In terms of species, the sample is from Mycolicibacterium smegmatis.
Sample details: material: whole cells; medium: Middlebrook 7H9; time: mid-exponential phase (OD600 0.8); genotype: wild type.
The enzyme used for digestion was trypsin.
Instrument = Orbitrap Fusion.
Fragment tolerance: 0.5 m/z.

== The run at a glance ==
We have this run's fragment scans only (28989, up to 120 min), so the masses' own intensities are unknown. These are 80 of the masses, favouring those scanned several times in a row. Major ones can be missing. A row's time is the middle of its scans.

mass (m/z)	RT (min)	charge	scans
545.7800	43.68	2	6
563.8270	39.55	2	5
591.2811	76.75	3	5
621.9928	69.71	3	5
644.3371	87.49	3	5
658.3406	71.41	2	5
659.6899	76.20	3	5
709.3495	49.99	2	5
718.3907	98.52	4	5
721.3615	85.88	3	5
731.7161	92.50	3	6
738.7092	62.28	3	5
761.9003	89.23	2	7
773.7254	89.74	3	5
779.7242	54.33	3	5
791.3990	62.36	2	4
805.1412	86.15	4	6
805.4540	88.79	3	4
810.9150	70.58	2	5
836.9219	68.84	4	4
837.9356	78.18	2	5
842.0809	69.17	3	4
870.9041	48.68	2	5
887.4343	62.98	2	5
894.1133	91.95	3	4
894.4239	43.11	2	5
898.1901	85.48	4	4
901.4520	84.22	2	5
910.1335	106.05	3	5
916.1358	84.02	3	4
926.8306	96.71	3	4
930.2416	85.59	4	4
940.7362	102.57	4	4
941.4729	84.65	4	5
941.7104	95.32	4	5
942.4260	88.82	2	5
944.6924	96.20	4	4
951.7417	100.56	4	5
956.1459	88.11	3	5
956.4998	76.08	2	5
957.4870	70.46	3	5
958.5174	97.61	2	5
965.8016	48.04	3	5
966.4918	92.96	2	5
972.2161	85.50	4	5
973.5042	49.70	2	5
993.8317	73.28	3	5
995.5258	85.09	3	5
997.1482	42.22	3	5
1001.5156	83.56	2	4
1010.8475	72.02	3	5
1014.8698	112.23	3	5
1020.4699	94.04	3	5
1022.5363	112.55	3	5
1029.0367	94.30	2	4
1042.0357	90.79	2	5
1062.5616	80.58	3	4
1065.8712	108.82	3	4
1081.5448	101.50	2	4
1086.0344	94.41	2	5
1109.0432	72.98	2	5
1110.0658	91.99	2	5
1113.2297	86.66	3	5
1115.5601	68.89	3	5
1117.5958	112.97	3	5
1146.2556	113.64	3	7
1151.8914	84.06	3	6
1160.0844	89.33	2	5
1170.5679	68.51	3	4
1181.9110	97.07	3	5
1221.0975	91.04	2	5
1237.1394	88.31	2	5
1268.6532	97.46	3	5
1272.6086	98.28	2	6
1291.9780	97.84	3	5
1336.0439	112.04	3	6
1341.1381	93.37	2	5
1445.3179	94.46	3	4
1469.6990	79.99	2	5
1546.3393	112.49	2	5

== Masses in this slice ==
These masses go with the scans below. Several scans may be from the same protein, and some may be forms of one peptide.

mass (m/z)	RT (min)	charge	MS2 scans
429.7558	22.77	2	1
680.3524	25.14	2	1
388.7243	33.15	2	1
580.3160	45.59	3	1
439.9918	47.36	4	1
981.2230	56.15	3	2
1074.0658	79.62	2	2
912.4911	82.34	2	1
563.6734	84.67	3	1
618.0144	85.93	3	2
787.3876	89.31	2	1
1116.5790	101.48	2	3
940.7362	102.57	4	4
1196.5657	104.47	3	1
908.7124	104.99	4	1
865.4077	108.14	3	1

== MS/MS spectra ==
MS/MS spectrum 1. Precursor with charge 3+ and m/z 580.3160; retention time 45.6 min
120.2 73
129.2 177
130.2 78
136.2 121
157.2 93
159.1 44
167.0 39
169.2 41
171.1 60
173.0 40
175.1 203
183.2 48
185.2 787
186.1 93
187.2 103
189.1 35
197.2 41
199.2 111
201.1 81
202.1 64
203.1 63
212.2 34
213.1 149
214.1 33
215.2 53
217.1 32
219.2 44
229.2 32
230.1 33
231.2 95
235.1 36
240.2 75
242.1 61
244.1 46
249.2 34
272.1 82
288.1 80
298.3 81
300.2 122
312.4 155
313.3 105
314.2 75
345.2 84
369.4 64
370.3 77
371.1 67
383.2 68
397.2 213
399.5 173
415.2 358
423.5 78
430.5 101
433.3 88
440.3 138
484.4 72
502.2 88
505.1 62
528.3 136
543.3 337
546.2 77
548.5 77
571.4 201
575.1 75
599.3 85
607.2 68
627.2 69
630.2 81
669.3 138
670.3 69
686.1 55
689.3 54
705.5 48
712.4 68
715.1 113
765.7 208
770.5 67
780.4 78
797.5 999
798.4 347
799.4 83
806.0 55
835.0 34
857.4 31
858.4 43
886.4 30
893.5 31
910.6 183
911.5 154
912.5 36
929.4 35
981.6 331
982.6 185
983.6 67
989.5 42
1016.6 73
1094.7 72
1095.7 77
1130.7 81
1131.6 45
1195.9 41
Best match: VIDDTTIAIPERPGNK (confidence 90%)
Source protein: Phosphohydrolase (MSMEG_1061, A0QRB9)
Fragment assignments:
  129.2 y1-H2O
  185.2 a2
  213.1 b2
  244.1 y2-NH3
  300.2 y3-H2O or a3
  397.2 y4-H2O
  399.5 y7 2+ or y11 3+
  415.2 y4 or b8 2+
  433.3 y12 3+
  571.4 y5
  780.4 y7-NH3
  797.5 y7
  798.4 y7 isotope
  893.5 y8-NH3
  910.6 y8
  981.6 y9
  982.6 y9 isotope
  1094.7 y10

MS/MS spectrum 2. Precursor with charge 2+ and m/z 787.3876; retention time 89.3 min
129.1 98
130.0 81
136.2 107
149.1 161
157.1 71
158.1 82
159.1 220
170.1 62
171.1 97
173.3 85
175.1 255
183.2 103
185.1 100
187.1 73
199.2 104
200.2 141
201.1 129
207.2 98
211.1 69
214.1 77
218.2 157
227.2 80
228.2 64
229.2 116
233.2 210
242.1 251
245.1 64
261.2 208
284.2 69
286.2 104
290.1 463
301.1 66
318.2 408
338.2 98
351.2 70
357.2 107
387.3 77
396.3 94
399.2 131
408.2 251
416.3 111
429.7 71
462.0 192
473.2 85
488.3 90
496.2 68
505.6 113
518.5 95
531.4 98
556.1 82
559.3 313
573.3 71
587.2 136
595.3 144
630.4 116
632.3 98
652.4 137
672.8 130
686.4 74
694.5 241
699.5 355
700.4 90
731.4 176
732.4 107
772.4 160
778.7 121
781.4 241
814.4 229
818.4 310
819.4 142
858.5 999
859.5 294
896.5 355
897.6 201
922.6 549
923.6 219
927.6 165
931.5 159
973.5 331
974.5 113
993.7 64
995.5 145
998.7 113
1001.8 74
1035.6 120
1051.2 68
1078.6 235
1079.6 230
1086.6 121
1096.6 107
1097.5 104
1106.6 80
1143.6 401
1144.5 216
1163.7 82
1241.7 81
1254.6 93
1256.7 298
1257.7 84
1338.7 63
Best match: WMIGIDPESEGLAR (confidence 99%)
Source protein: Acetaldehyde dehydrogenase 2 (mhpF, A0R4S7)
Fragment assignments:
  157.1 y1-H2O
  158.1 y1-NH3
  175.1 y1
  229.2 y2-NH3
  290.1 a2
  301.1 b2-NH3
  318.2 b2
  416.3 y4
  429.7 y8 2+
  488.3 b4
  573.3 a5
  632.3 y6
  694.5 y13 2+
  778.7 precursor-H2O 2+
  858.5 y8
  859.5 y8 isotope
  973.5 y9
  974.5 y9 isotope
  1086.6 y10
  1143.6 y11
  1144.5 y11 isotope
  1256.7 y12
  1257.7 y12 isotope

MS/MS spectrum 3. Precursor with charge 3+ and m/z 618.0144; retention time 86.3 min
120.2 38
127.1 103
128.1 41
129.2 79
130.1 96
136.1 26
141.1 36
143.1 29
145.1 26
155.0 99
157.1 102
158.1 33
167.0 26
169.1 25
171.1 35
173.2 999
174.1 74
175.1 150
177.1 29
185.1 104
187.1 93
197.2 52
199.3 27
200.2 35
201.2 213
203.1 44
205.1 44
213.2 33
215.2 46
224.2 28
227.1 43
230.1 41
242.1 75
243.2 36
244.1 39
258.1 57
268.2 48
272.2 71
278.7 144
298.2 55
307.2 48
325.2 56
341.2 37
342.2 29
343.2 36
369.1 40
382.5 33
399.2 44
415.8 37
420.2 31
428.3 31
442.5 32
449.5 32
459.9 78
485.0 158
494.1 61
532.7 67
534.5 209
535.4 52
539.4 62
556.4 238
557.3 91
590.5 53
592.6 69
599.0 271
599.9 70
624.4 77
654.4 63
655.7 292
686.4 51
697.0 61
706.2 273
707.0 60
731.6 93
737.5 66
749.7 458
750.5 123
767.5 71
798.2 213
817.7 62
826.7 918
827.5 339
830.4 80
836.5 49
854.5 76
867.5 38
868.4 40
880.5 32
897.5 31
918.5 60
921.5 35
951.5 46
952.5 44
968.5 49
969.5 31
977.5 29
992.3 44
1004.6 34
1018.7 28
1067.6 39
Best match: SLGPSTLEVAILDAGRPR (confidence 99%)
Source protein: Proteasome subunit alpha (prcA, A0QZ46)
Fragment assignments:
  157.1 y1-H2O
  173.2 a2
  175.1 y1
  201.2 b2
  230.1 a3
  258.1 b3
  272.2 y2
  278.7 y5 2+
  428.3 y3
  485.0 y9 2+
  534.5 y10 2+
  556.4 y5
  557.3 y5 isotope
  599.0 y11 2+
  655.7 y12 2+
  706.2 y13 2+
  749.7 y14 2+
  798.2 y15 2+
  826.7 y16 2+
  830.4 b17-H2O 2+
  897.5 y8
  968.5 y9
  969.5 y9 isotope
  1067.6 y10

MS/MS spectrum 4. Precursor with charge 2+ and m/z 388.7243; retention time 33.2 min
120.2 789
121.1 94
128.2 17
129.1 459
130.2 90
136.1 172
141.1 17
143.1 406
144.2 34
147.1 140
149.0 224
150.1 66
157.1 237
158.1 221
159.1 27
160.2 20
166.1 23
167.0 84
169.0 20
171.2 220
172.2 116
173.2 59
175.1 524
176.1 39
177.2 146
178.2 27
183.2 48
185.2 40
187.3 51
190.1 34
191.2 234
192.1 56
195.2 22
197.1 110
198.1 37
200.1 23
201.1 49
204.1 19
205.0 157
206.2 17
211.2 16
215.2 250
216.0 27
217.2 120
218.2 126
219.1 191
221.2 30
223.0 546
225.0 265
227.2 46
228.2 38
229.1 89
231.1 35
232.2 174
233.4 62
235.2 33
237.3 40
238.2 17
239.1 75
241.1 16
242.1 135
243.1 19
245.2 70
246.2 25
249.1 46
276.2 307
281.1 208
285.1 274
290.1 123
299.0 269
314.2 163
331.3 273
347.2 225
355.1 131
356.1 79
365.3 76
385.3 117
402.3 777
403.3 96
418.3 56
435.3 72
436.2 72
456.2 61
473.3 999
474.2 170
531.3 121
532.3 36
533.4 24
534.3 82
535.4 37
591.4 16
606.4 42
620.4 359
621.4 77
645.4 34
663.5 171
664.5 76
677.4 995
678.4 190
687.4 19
Best match: VGFAAVGR (confidence 99%)
Source protein: Proteasome subunit alpha (prcA, A0QZ46)
Fragment assignments:
  120.2 F immonium
  129.1 a2
  157.1 b2
  175.1 y1
  215.2 y2-NH3
  232.2 y2
  276.2 a3
  314.2 y3-NH3
  331.3 y3
  385.3 y4-NH3
  402.3 y4
  403.3 y4 isotope
  418.3 a5
  473.3 y5
  474.2 y5 isotope
  620.4 y6
  621.4 y6 isotope
  677.4 y7
  678.4 y7 isotope

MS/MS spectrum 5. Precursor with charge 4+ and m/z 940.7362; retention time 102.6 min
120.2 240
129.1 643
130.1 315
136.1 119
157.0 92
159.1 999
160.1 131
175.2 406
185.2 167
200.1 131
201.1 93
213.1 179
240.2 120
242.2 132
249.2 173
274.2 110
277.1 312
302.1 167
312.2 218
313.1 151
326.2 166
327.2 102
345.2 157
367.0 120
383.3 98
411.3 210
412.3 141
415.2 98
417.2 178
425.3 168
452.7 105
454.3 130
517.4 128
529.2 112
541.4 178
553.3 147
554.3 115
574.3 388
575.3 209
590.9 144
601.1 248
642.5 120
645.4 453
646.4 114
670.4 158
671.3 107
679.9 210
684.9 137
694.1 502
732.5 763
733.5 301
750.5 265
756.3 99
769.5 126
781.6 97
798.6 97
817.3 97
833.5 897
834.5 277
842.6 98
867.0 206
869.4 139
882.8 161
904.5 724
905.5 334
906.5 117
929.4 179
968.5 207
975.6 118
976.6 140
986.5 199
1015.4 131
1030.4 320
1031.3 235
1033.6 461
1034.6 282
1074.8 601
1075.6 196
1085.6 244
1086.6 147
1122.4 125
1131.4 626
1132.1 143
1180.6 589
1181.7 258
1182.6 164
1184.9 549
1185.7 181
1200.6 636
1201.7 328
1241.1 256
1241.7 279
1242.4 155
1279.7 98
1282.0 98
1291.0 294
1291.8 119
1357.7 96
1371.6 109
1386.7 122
Best match: KLGLETSAEGVDWLLAQSEKPDLVFEATSAYVHR (confidence 99%)
Source protein: Acetaldehyde dehydrogenase 2 (mhpF, A0R4S7)
Fragment assignments:
  120.2 F immonium
  136.1 Y immonium
  159.1 W immonium
  175.2 y1
  242.2 b2
  312.2 y2
  411.3 y3
  417.2 y7 2+
  517.4 y9 2+
  541.4 b5
  574.3 y4
  590.9 y10 2+
  601.1 b12 2+
  642.5 b6
  645.4 y5
  646.4 y5 isotope
  694.1 b13 2+
  732.5 y6
  733.5 y6 isotope
  750.5 b14 2+
  833.5 y7
  834.5 y7 isotope
  842.6 b16 2+
  867.0 y15 2+
  904.5 y8
  905.5 y8 isotope
  986.5 b10
  1033.6 y9
  1034.6 y9 isotope
  1074.8 y19 2+
  1085.6 b11
  1086.6 b11 isotope
  1131.4 y20 2+
  1180.6 y10
  1181.7 y10 isotope
  1184.9 b22 2+
  1200.6 b12
  1201.7 b12 isotope
  1279.7 y11
  1291.0 b24 2+
  1386.7 b13

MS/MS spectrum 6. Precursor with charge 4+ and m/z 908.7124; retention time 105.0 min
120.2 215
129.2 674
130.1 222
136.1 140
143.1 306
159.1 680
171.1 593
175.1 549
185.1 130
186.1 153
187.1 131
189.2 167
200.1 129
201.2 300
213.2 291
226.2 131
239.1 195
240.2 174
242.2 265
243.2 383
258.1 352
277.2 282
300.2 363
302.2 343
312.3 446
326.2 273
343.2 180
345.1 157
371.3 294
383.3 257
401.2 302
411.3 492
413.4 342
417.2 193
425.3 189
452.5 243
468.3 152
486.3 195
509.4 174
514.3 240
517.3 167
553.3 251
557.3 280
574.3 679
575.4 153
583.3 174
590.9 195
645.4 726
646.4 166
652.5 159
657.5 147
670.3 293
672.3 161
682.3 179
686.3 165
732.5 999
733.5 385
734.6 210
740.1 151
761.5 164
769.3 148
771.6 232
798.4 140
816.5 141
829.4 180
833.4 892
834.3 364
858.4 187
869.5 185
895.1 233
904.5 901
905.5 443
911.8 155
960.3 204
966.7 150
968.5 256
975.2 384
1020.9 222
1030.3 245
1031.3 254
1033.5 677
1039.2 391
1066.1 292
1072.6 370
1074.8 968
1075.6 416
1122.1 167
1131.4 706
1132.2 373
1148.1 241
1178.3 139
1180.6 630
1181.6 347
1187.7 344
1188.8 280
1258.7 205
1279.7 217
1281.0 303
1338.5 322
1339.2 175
Relative to scan 5, the neutral mass is about 128.10 Da lighter. Recurring here: that scan's y8, y9, y9 2+, y10, y10 2+, y11, y19 2+ and y20 2+. Moved by the same mass: scan 5's b5 to 413.4 (b4 here), b6 to 514.3 (b5 here), b10 to 858.4 (b9 here), b12 to 1072.6 (b11 here), b13 to 1258.7 (b12 here).
Best match: LGLETSAEGVDWLLAQSEKPDLVFEATSAYVHR (confidence 99%)
Source protein: Acetaldehyde dehydrogenase 2 (mhpF, A0R4S7)
Fragment assignments:
  120.2 F immonium
  136.1 Y immonium
  143.1 a2
  159.1 W immonium
  171.1 b2
  175.1 y1
  312.3 y2
  411.3 y3
  413.4 b4
  417.2 y7 2+
  514.3 b5
  517.3 y9 2+
  574.3 y4
  575.4 y4 isotope
  590.9 y10 2+
  645.4 y5
  646.4 y5 isotope
  672.3 b7
  732.5 y6
  733.5 y6 isotope
  833.4 y7
  834.3 y7 isotope
  858.4 b9
  904.5 y8
  905.5 y8 isotope
  975.2 y17 2+
  1033.5 y9
  1039.2 y18 2+
  1072.6 b11
  1074.8 y19 2+
  1131.4 y20 2+
  1180.6 y10
  1181.6 y10 isotope
  1187.7 y21 2+
  1258.7 b12
  1279.7 y11
  1281.0 y22 2+
  1338.5 y23 2+

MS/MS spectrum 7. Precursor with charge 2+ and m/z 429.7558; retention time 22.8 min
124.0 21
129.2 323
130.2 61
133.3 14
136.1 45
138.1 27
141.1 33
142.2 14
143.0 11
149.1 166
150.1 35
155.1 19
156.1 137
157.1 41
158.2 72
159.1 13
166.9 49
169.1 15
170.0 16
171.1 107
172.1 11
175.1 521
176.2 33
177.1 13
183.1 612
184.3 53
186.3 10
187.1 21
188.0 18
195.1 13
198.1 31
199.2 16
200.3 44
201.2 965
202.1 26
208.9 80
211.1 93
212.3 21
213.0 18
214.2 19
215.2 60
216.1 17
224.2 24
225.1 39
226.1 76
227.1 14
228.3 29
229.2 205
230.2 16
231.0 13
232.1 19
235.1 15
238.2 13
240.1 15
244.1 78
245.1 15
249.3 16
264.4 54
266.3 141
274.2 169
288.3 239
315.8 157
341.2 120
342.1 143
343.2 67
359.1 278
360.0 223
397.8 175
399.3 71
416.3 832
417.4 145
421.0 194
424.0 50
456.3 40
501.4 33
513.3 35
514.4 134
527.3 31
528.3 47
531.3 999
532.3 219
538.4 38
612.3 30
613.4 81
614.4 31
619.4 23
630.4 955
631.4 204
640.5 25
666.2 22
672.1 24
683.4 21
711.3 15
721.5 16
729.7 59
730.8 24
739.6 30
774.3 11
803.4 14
Best match: EVVDKLR (confidence 99%)
Source protein: Agmatinase (MSMEI_4349, I7GDH8)
Fragment assignments:
  158.2 y1-NH3
  175.1 y1
  201.2 a2
  211.1 b2-H2O
  229.2 b2
  266.3 y4 2+
  288.3 y2
  315.8 y5 2+
  399.3 y3-NH3
  416.3 y3
  417.4 y3 isotope
  421.0 precursor-H2O 2+
  513.3 y4-H2O
  514.4 y4-NH3
  531.3 y4
  532.3 y4 isotope
  613.4 y5-NH3
  614.4 y5-NH3 isotope
  630.4 y5
  631.4 y5 isotope

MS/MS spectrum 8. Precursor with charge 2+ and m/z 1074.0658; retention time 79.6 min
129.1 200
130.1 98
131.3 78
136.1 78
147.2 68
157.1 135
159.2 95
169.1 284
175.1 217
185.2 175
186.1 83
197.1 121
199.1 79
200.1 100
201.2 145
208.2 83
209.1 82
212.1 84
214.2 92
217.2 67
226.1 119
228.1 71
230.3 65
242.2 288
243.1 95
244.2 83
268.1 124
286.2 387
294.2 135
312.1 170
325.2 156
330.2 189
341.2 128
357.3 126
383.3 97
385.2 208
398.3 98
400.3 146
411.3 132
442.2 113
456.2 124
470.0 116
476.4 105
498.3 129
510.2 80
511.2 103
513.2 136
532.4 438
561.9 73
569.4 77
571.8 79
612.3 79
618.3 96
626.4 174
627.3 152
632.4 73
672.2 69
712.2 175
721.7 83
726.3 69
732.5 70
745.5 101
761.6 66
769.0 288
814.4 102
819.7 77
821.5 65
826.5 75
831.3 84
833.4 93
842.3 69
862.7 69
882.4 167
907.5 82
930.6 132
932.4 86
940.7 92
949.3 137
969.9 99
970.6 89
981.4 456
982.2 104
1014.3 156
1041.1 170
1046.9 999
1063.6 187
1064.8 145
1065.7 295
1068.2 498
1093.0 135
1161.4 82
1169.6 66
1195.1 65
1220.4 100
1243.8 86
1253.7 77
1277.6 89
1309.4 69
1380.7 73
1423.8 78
Best match: ADVVIAGVPFDTGVSYRPGAR (confidence 99%)
Source protein: Agmatinase (MSMEI_4349, I7GDH8)
Fragment assignments:
  136.1 Y immonium
  157.1 y1-H2O
  169.1 b2-H2O
  175.1 y1
  228.1 y2-H2O
  268.1 b3-H2O
  286.2 b3
  357.3 a4
  383.3 y4-NH3
  385.2 b4
  400.3 y4
  498.3 b5
  532.4 y10 2+
  569.4 b6
  626.4 b7
  761.6 y14 2+
  981.4 y19 2+
  1063.6 y10

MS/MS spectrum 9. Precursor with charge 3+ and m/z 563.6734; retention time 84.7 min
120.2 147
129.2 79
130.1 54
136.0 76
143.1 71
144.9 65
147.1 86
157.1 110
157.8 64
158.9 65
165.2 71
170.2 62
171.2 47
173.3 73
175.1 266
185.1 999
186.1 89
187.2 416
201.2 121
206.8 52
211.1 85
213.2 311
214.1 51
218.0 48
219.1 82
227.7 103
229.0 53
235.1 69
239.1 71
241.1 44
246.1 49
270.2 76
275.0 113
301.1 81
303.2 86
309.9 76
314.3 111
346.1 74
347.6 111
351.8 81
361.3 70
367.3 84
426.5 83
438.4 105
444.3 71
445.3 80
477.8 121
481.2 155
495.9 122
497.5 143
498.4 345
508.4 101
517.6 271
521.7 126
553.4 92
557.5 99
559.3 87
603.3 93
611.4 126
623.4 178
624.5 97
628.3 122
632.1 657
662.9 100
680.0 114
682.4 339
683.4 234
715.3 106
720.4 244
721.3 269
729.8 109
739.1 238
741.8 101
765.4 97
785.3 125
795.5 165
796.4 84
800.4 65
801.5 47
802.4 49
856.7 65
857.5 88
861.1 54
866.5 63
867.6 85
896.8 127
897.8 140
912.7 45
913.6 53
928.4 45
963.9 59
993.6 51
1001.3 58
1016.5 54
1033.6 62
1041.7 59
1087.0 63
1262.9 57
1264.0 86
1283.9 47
Best match: LVTIGGDHTIALPLLR (confidence 99%)
Source protein: Agmatinase (MSMEI_4349, I7GDH8)
Fragment assignments:
  157.1 y1-H2O
  175.1 y1
  185.1 a2
  201.2 y3 2+
  213.2 b2
  270.2 y2-H2O
  314.3 b3
  498.4 y4
  508.4 y9-H2O 2+
  517.6 y9 2+
  603.3 y11 2+
  611.4 y5
  628.3 a7
  632.1 y12 2+
  682.4 y6
  739.1 y14 2+
  795.5 y7
  796.4 y7 isotope
  1033.6 y9

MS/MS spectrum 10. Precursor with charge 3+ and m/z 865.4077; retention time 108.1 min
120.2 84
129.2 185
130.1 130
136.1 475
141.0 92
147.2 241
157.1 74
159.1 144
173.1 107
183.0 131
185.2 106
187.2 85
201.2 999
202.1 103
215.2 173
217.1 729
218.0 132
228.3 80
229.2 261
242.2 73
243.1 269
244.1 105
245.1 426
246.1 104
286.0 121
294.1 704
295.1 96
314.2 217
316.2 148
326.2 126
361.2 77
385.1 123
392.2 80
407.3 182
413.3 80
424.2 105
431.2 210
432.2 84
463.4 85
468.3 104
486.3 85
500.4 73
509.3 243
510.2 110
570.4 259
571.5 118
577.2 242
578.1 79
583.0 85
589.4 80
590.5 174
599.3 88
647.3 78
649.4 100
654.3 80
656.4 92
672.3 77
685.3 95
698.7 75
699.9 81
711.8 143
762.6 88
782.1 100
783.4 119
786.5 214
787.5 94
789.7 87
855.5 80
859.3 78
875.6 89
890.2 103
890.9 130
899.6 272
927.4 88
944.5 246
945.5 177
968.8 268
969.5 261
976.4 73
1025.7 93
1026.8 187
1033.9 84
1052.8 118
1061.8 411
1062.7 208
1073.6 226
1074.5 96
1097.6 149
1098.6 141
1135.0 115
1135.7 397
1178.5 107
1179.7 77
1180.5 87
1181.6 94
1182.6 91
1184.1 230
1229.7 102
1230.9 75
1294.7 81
Best match: DLPFADWERDYLEGTTDYIFK (confidence 99%)
Source protein: 3-keto-5-aminohexanoate cleavage enzyme (MSMEG_6373, A0R5Z8)
Fragment assignments:
  120.2 F immonium
  129.2 y1-H2O
  136.1 Y immonium
  147.2 y1
  159.1 W immonium
  201.2 a2
  229.2 b2
  294.1 y2
  326.2 b3
  407.3 y3
  570.4 y4
  571.5 y4 isotope
  685.3 y5
  786.5 y6
  787.5 y6 isotope
  875.6 y14 2+
  944.5 y8
  945.5 y8 isotope
  968.8 y15 2+
  1061.8 y17 2+
  1073.6 y9
  1074.5 y9 isotope

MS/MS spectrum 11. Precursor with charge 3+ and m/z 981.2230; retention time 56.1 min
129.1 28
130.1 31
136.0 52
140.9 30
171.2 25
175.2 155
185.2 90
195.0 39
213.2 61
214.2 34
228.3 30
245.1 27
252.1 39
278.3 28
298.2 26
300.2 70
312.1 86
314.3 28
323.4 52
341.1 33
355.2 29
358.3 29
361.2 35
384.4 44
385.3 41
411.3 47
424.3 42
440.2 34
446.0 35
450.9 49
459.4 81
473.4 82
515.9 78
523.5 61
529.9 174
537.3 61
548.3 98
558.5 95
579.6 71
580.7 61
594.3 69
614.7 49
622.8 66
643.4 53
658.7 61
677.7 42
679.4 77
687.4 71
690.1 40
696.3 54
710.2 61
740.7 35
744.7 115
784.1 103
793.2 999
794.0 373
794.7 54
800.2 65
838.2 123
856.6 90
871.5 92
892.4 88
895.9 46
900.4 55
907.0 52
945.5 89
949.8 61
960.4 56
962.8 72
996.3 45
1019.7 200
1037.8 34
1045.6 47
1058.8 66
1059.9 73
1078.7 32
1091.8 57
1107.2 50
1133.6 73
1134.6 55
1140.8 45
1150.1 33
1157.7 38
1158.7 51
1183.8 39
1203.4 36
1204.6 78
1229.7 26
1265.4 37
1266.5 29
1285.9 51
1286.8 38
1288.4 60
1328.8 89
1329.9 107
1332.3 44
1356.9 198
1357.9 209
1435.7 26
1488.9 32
Best match: YKRGELVVIVAGAPPGTVGSTNLIHVHR as its M+1 isotope (confidence 90%)
Source protein: Pyruvate kinase (pyk, I7GAS3)
Fragment assignments:
  175.2 y1
  312.1 y2
  411.3 y3
  473.4 b8 2+
  529.9 b9 2+
  548.3 y4
  744.7 y14 2+
  784.1 y15-H2O 2+
  793.2 y15 2+
  871.5 y7-NH3 or b26-H2O 3+
  892.4 y18 2+
  945.5 b8
  1133.6 y10
  1134.6 y10 isotope
  1157.7 b10
  1328.8 a13
  1356.9 b13
  1357.9 b13 isotope

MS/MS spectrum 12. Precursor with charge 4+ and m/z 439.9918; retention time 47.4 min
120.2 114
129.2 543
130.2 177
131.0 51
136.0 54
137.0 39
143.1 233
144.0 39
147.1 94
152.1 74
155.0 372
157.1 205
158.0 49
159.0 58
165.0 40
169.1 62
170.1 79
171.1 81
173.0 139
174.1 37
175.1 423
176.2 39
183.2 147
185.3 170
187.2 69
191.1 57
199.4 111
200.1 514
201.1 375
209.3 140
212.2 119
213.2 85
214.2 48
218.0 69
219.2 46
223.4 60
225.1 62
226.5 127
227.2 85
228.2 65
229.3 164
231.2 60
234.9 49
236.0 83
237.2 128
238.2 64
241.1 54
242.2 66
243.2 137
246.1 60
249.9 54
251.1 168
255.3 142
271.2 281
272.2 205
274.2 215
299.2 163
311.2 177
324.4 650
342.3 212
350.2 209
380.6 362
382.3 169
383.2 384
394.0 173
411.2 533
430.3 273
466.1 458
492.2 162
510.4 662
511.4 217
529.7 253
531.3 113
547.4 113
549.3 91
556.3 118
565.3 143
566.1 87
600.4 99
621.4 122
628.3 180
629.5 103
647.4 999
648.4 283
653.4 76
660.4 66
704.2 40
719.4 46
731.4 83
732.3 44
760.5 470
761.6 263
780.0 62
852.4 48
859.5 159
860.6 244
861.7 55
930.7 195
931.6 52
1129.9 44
Best match: AGVEAAEAGAAVLHVHVR (confidence 99%)
Source protein: 3-keto-5-aminohexanoate cleavage enzyme (MSMEG_6373, A0R5Z8)
Fragment assignments:
  129.2 b2
  157.1 y1-H2O
  175.1 y1
  200.1 a3
  274.2 y2
  324.4 y5 2+
  411.2 y3
  430.3 y7 2+
  466.1 y8 2+
  510.4 y4
  511.4 y4 isotope
  529.7 y10 2+
  565.3 y11 2+
  628.3 b7
  647.4 y5
  648.4 y5 isotope
  760.5 y6
  761.6 y6 isotope
  859.5 y7
  930.7 y8
  931.6 y8 isotope

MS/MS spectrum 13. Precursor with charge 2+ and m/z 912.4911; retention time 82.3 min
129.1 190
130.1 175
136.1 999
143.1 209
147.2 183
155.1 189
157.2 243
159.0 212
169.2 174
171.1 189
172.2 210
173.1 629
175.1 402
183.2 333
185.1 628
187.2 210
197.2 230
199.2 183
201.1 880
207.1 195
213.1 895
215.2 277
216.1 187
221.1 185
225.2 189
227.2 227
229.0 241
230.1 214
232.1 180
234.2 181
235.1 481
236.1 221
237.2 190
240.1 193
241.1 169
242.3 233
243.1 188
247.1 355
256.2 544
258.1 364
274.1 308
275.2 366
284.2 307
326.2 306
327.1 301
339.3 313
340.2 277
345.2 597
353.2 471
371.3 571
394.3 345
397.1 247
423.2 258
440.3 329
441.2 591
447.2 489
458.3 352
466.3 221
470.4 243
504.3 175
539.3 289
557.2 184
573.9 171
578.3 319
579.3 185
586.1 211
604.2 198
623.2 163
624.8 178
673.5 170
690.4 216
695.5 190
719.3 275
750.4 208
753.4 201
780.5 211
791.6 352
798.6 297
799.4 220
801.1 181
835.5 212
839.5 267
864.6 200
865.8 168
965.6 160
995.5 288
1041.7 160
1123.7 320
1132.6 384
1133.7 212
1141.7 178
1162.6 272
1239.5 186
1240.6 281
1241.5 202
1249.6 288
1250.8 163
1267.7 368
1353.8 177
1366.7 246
Best match: SSVAIVGSGNISTDLLYK (confidence 99%)
Source protein: Acetaldehyde dehydrogenase 2 (mhpF, A0R4S7)
Fragment assignments:
  129.1 y1-H2O
  136.1 Y immonium
  147.2 y1
  175.1 b2
  256.2 b3-H2O
  274.1 b3
  345.2 b4
  423.2 y3
  440.3 b5-H2O
  458.3 b5
  539.3 b6-H2O
  557.2 b6
  839.5 y7
  1123.7 y10
  1249.6 y12-H2O
  1267.7 y12
  1366.7 y13

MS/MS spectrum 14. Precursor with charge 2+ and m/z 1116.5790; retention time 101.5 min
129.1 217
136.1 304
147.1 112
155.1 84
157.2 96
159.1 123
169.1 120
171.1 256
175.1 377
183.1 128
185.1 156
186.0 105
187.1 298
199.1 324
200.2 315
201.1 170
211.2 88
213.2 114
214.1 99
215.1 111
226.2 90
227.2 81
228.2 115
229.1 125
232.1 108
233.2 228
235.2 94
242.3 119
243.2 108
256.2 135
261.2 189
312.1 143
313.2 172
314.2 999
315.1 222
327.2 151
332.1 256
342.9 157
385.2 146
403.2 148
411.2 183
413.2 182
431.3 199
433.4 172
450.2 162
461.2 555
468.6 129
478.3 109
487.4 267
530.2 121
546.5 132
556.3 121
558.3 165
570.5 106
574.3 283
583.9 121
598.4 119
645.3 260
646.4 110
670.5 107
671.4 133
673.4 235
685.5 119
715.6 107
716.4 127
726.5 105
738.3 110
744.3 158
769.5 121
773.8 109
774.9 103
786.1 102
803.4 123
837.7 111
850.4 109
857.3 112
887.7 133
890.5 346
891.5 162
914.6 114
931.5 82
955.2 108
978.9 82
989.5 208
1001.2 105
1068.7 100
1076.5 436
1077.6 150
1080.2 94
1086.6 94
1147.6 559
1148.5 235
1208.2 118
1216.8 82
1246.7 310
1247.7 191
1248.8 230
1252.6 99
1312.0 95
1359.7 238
Best match: VVDVPYAEIVASVSSASAGPGTR (confidence 99%)
Source protein: Acetaldehyde dehydrogenase 2 (mhpF, A0R4S7)
Fragment assignments:
  136.1 Y immonium
  171.1 a2
  175.1 y1
  199.1 b2
  314.2 b3
  385.2 a4
  413.2 b4
  487.4 y5
  558.3 y6
  574.3 y13 2+
  645.3 y7
  646.4 y7 isotope
  673.4 b6
  716.4 y8
  726.5 b7-H2O
  744.3 b7
  803.4 y9
  890.5 y10
  891.5 y10 isotope
  989.5 y11
  1076.5 y12
  1077.6 y12 isotope
  1147.6 y13
  1148.5 y13 isotope
  1246.7 y14
  1247.7 y14 isotope
  1359.7 y15

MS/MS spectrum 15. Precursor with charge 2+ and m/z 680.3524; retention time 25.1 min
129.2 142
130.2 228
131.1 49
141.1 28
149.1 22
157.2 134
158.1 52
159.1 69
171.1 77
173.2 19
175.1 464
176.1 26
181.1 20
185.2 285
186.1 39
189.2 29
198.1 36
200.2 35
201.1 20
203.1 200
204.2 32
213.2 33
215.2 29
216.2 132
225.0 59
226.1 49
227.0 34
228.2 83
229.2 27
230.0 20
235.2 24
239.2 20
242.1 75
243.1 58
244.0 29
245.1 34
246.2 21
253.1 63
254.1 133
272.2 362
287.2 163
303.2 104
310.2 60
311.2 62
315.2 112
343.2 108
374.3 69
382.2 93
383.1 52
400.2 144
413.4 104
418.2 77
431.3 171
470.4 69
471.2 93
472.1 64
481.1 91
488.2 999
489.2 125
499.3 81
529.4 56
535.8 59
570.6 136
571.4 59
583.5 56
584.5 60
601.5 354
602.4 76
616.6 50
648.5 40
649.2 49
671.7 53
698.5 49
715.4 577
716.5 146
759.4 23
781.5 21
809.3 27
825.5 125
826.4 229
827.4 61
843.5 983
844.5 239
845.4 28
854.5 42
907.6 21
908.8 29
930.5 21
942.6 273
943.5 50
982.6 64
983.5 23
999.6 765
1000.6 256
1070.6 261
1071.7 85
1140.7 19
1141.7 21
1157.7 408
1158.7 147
Best match: TTSAGVQNIGGAQR (confidence 99%)
Source protein: Acetaldehyde dehydrogenase 2 (mhpF, A0R4S7)
Fragment assignments:
  157.2 y1-H2O
  175.1 y1 or a2
  185.2 b2-H2O
  203.1 b2
  272.2 b3-H2O
  303.2 y2
  343.2 b4-H2O
  374.3 y3
  400.2 b5-H2O
  418.2 b5
  431.3 y4
  470.4 y5-H2O
  471.2 y5-NH3
  488.2 y5
  489.2 y5 isotope
  499.3 b6-H2O
  535.8 y11 2+
  570.6 y12-H2O 2+
  583.5 y6-H2O
  584.5 y6-NH3
  601.5 y6
  602.4 y6 isotope
  698.5 y7-NH3
  715.4 y7
  716.5 y7 isotope
  759.4 b8
  825.5 y8-H2O
  826.4 y8-NH3
  827.4 y8-NH3 isotope
  843.5 y8
  844.5 y8 isotope
  854.5 b9-H2O
  942.6 y9
  943.5 y9 isotope
  982.6 y10-NH3
  983.5 y10-NH3 isotope
  999.6 y10
  1000.6 y10 isotope
  1070.6 y11
  1071.7 y11 isotope
  1140.7 y12-NH3
  1157.7 y12
  1158.7 y12 isotope

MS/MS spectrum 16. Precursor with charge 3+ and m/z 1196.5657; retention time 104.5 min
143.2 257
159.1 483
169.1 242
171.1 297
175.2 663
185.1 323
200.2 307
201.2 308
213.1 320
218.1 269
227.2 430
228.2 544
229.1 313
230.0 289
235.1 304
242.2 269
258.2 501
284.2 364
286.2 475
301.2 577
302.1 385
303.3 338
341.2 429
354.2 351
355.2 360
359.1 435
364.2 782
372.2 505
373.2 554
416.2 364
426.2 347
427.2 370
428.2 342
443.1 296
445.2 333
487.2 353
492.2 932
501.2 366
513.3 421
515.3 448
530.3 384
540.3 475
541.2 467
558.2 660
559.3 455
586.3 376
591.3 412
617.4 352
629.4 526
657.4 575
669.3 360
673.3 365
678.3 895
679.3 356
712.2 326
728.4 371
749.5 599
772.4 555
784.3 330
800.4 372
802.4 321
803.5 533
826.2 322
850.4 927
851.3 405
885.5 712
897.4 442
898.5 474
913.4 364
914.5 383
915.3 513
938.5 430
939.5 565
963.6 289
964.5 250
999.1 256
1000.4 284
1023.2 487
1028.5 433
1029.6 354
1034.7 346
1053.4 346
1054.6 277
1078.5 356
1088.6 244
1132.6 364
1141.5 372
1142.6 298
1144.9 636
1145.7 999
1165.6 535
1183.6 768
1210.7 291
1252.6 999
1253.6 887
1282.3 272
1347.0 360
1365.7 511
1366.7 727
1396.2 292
Best match: AAGGDWVAAVEGTDPEHPLQTEFGVDFVNFQGAR (confidence 90%)
Source protein: Putative S-adenosyl-L-methionine-dependent methyltransferase MSMEG_0614/MSMEI_0598 (MSMEG_0614, A0QQ37)
Fragment assignments:
  143.2 b2
  159.1 W immonium
  175.2 y1
  200.2 b3
  372.2 b5
  558.2 b6
  657.4 b7
  728.4 b8
  898.5 b10
  938.5 y8
  1053.4 y9
  1144.9 y20 2+
  1252.6 y22 2+

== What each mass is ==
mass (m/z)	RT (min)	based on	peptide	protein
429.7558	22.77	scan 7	EVVDKLR	Agmatinase (I7GDH8)
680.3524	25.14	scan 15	TTSAGVQNIGGAQR	mhpF
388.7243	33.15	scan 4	VGFAAVGR	prcA
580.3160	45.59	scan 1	VIDDTTIAIPERPGNK	Phosphohydrolase (A0QRB9)
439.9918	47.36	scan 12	AGVEAAEAGAAVLHVHVR	3-keto-5-aminohexanoate cleavage enzyme (A0R5Z8)
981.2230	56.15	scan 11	YKRGELVVIVAGAPPGTVGSTNLIHVHR as its M+1 isotope	pyk
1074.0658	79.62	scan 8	ADVVIAGVPFDTGVSYRPGAR	Agmatinase (I7GDH8)
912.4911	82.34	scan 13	SSVAIVGSGNISTDLLYK	mhpF
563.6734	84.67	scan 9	LVTIGGDHTIALPLLR	Agmatinase (I7GDH8)
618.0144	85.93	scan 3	SLGPSTLEVAILDAGRPR	prcA
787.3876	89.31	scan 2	WMIGIDPESEGLAR	mhpF
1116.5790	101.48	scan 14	VVDVPYAEIVASVSSASAGPGTR	mhpF
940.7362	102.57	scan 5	KLGLETSAEGVDWLLAQSEKPDLVFEATSAYVHR	mhpF
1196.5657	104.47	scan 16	AAGGDWVAAVEGTDPEHPLQTEFGVDFVNFQGAR	MSMEG_0614
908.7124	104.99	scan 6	LGLETSAEGVDWLLAQSEKPDLVFEATSAYVHR	mhpF
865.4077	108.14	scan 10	DLPFADWERDYLEGTTDYIFK	3-keto-5-aminohexanoate cleavage enzyme (A0R5Z8)

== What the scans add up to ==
- Scans 2, 5, 6, 13, 14 and 15: 6 peptides of Acetaldehyde dehydrogenase 2 (mhpF, A0R4S7). These scans cover residues 5-22, 33-46, 49-82, 142-164 and 173-186 of its 307 residues.
- Scans 3 and 4: 2 peptides of Proteasome subunit alpha (prcA, A0QZ46). These scans cover residues 60-67 and 199-216 of its 246 residues.
- Scans 7, 8 and 9: 3 peptides of Agmatinase (MSMEI_4349, I7GDH8). These scans cover residues 37-57, 121-136 and 223-229 of its 319 residues.
- Scans 10 and 12: 2 peptides of 3-keto-5-aminohexanoate cleavage enzyme (MSMEG_6373, A0R5Z8). These scans cover residues 38-55 and 128-148 of its 312 residues.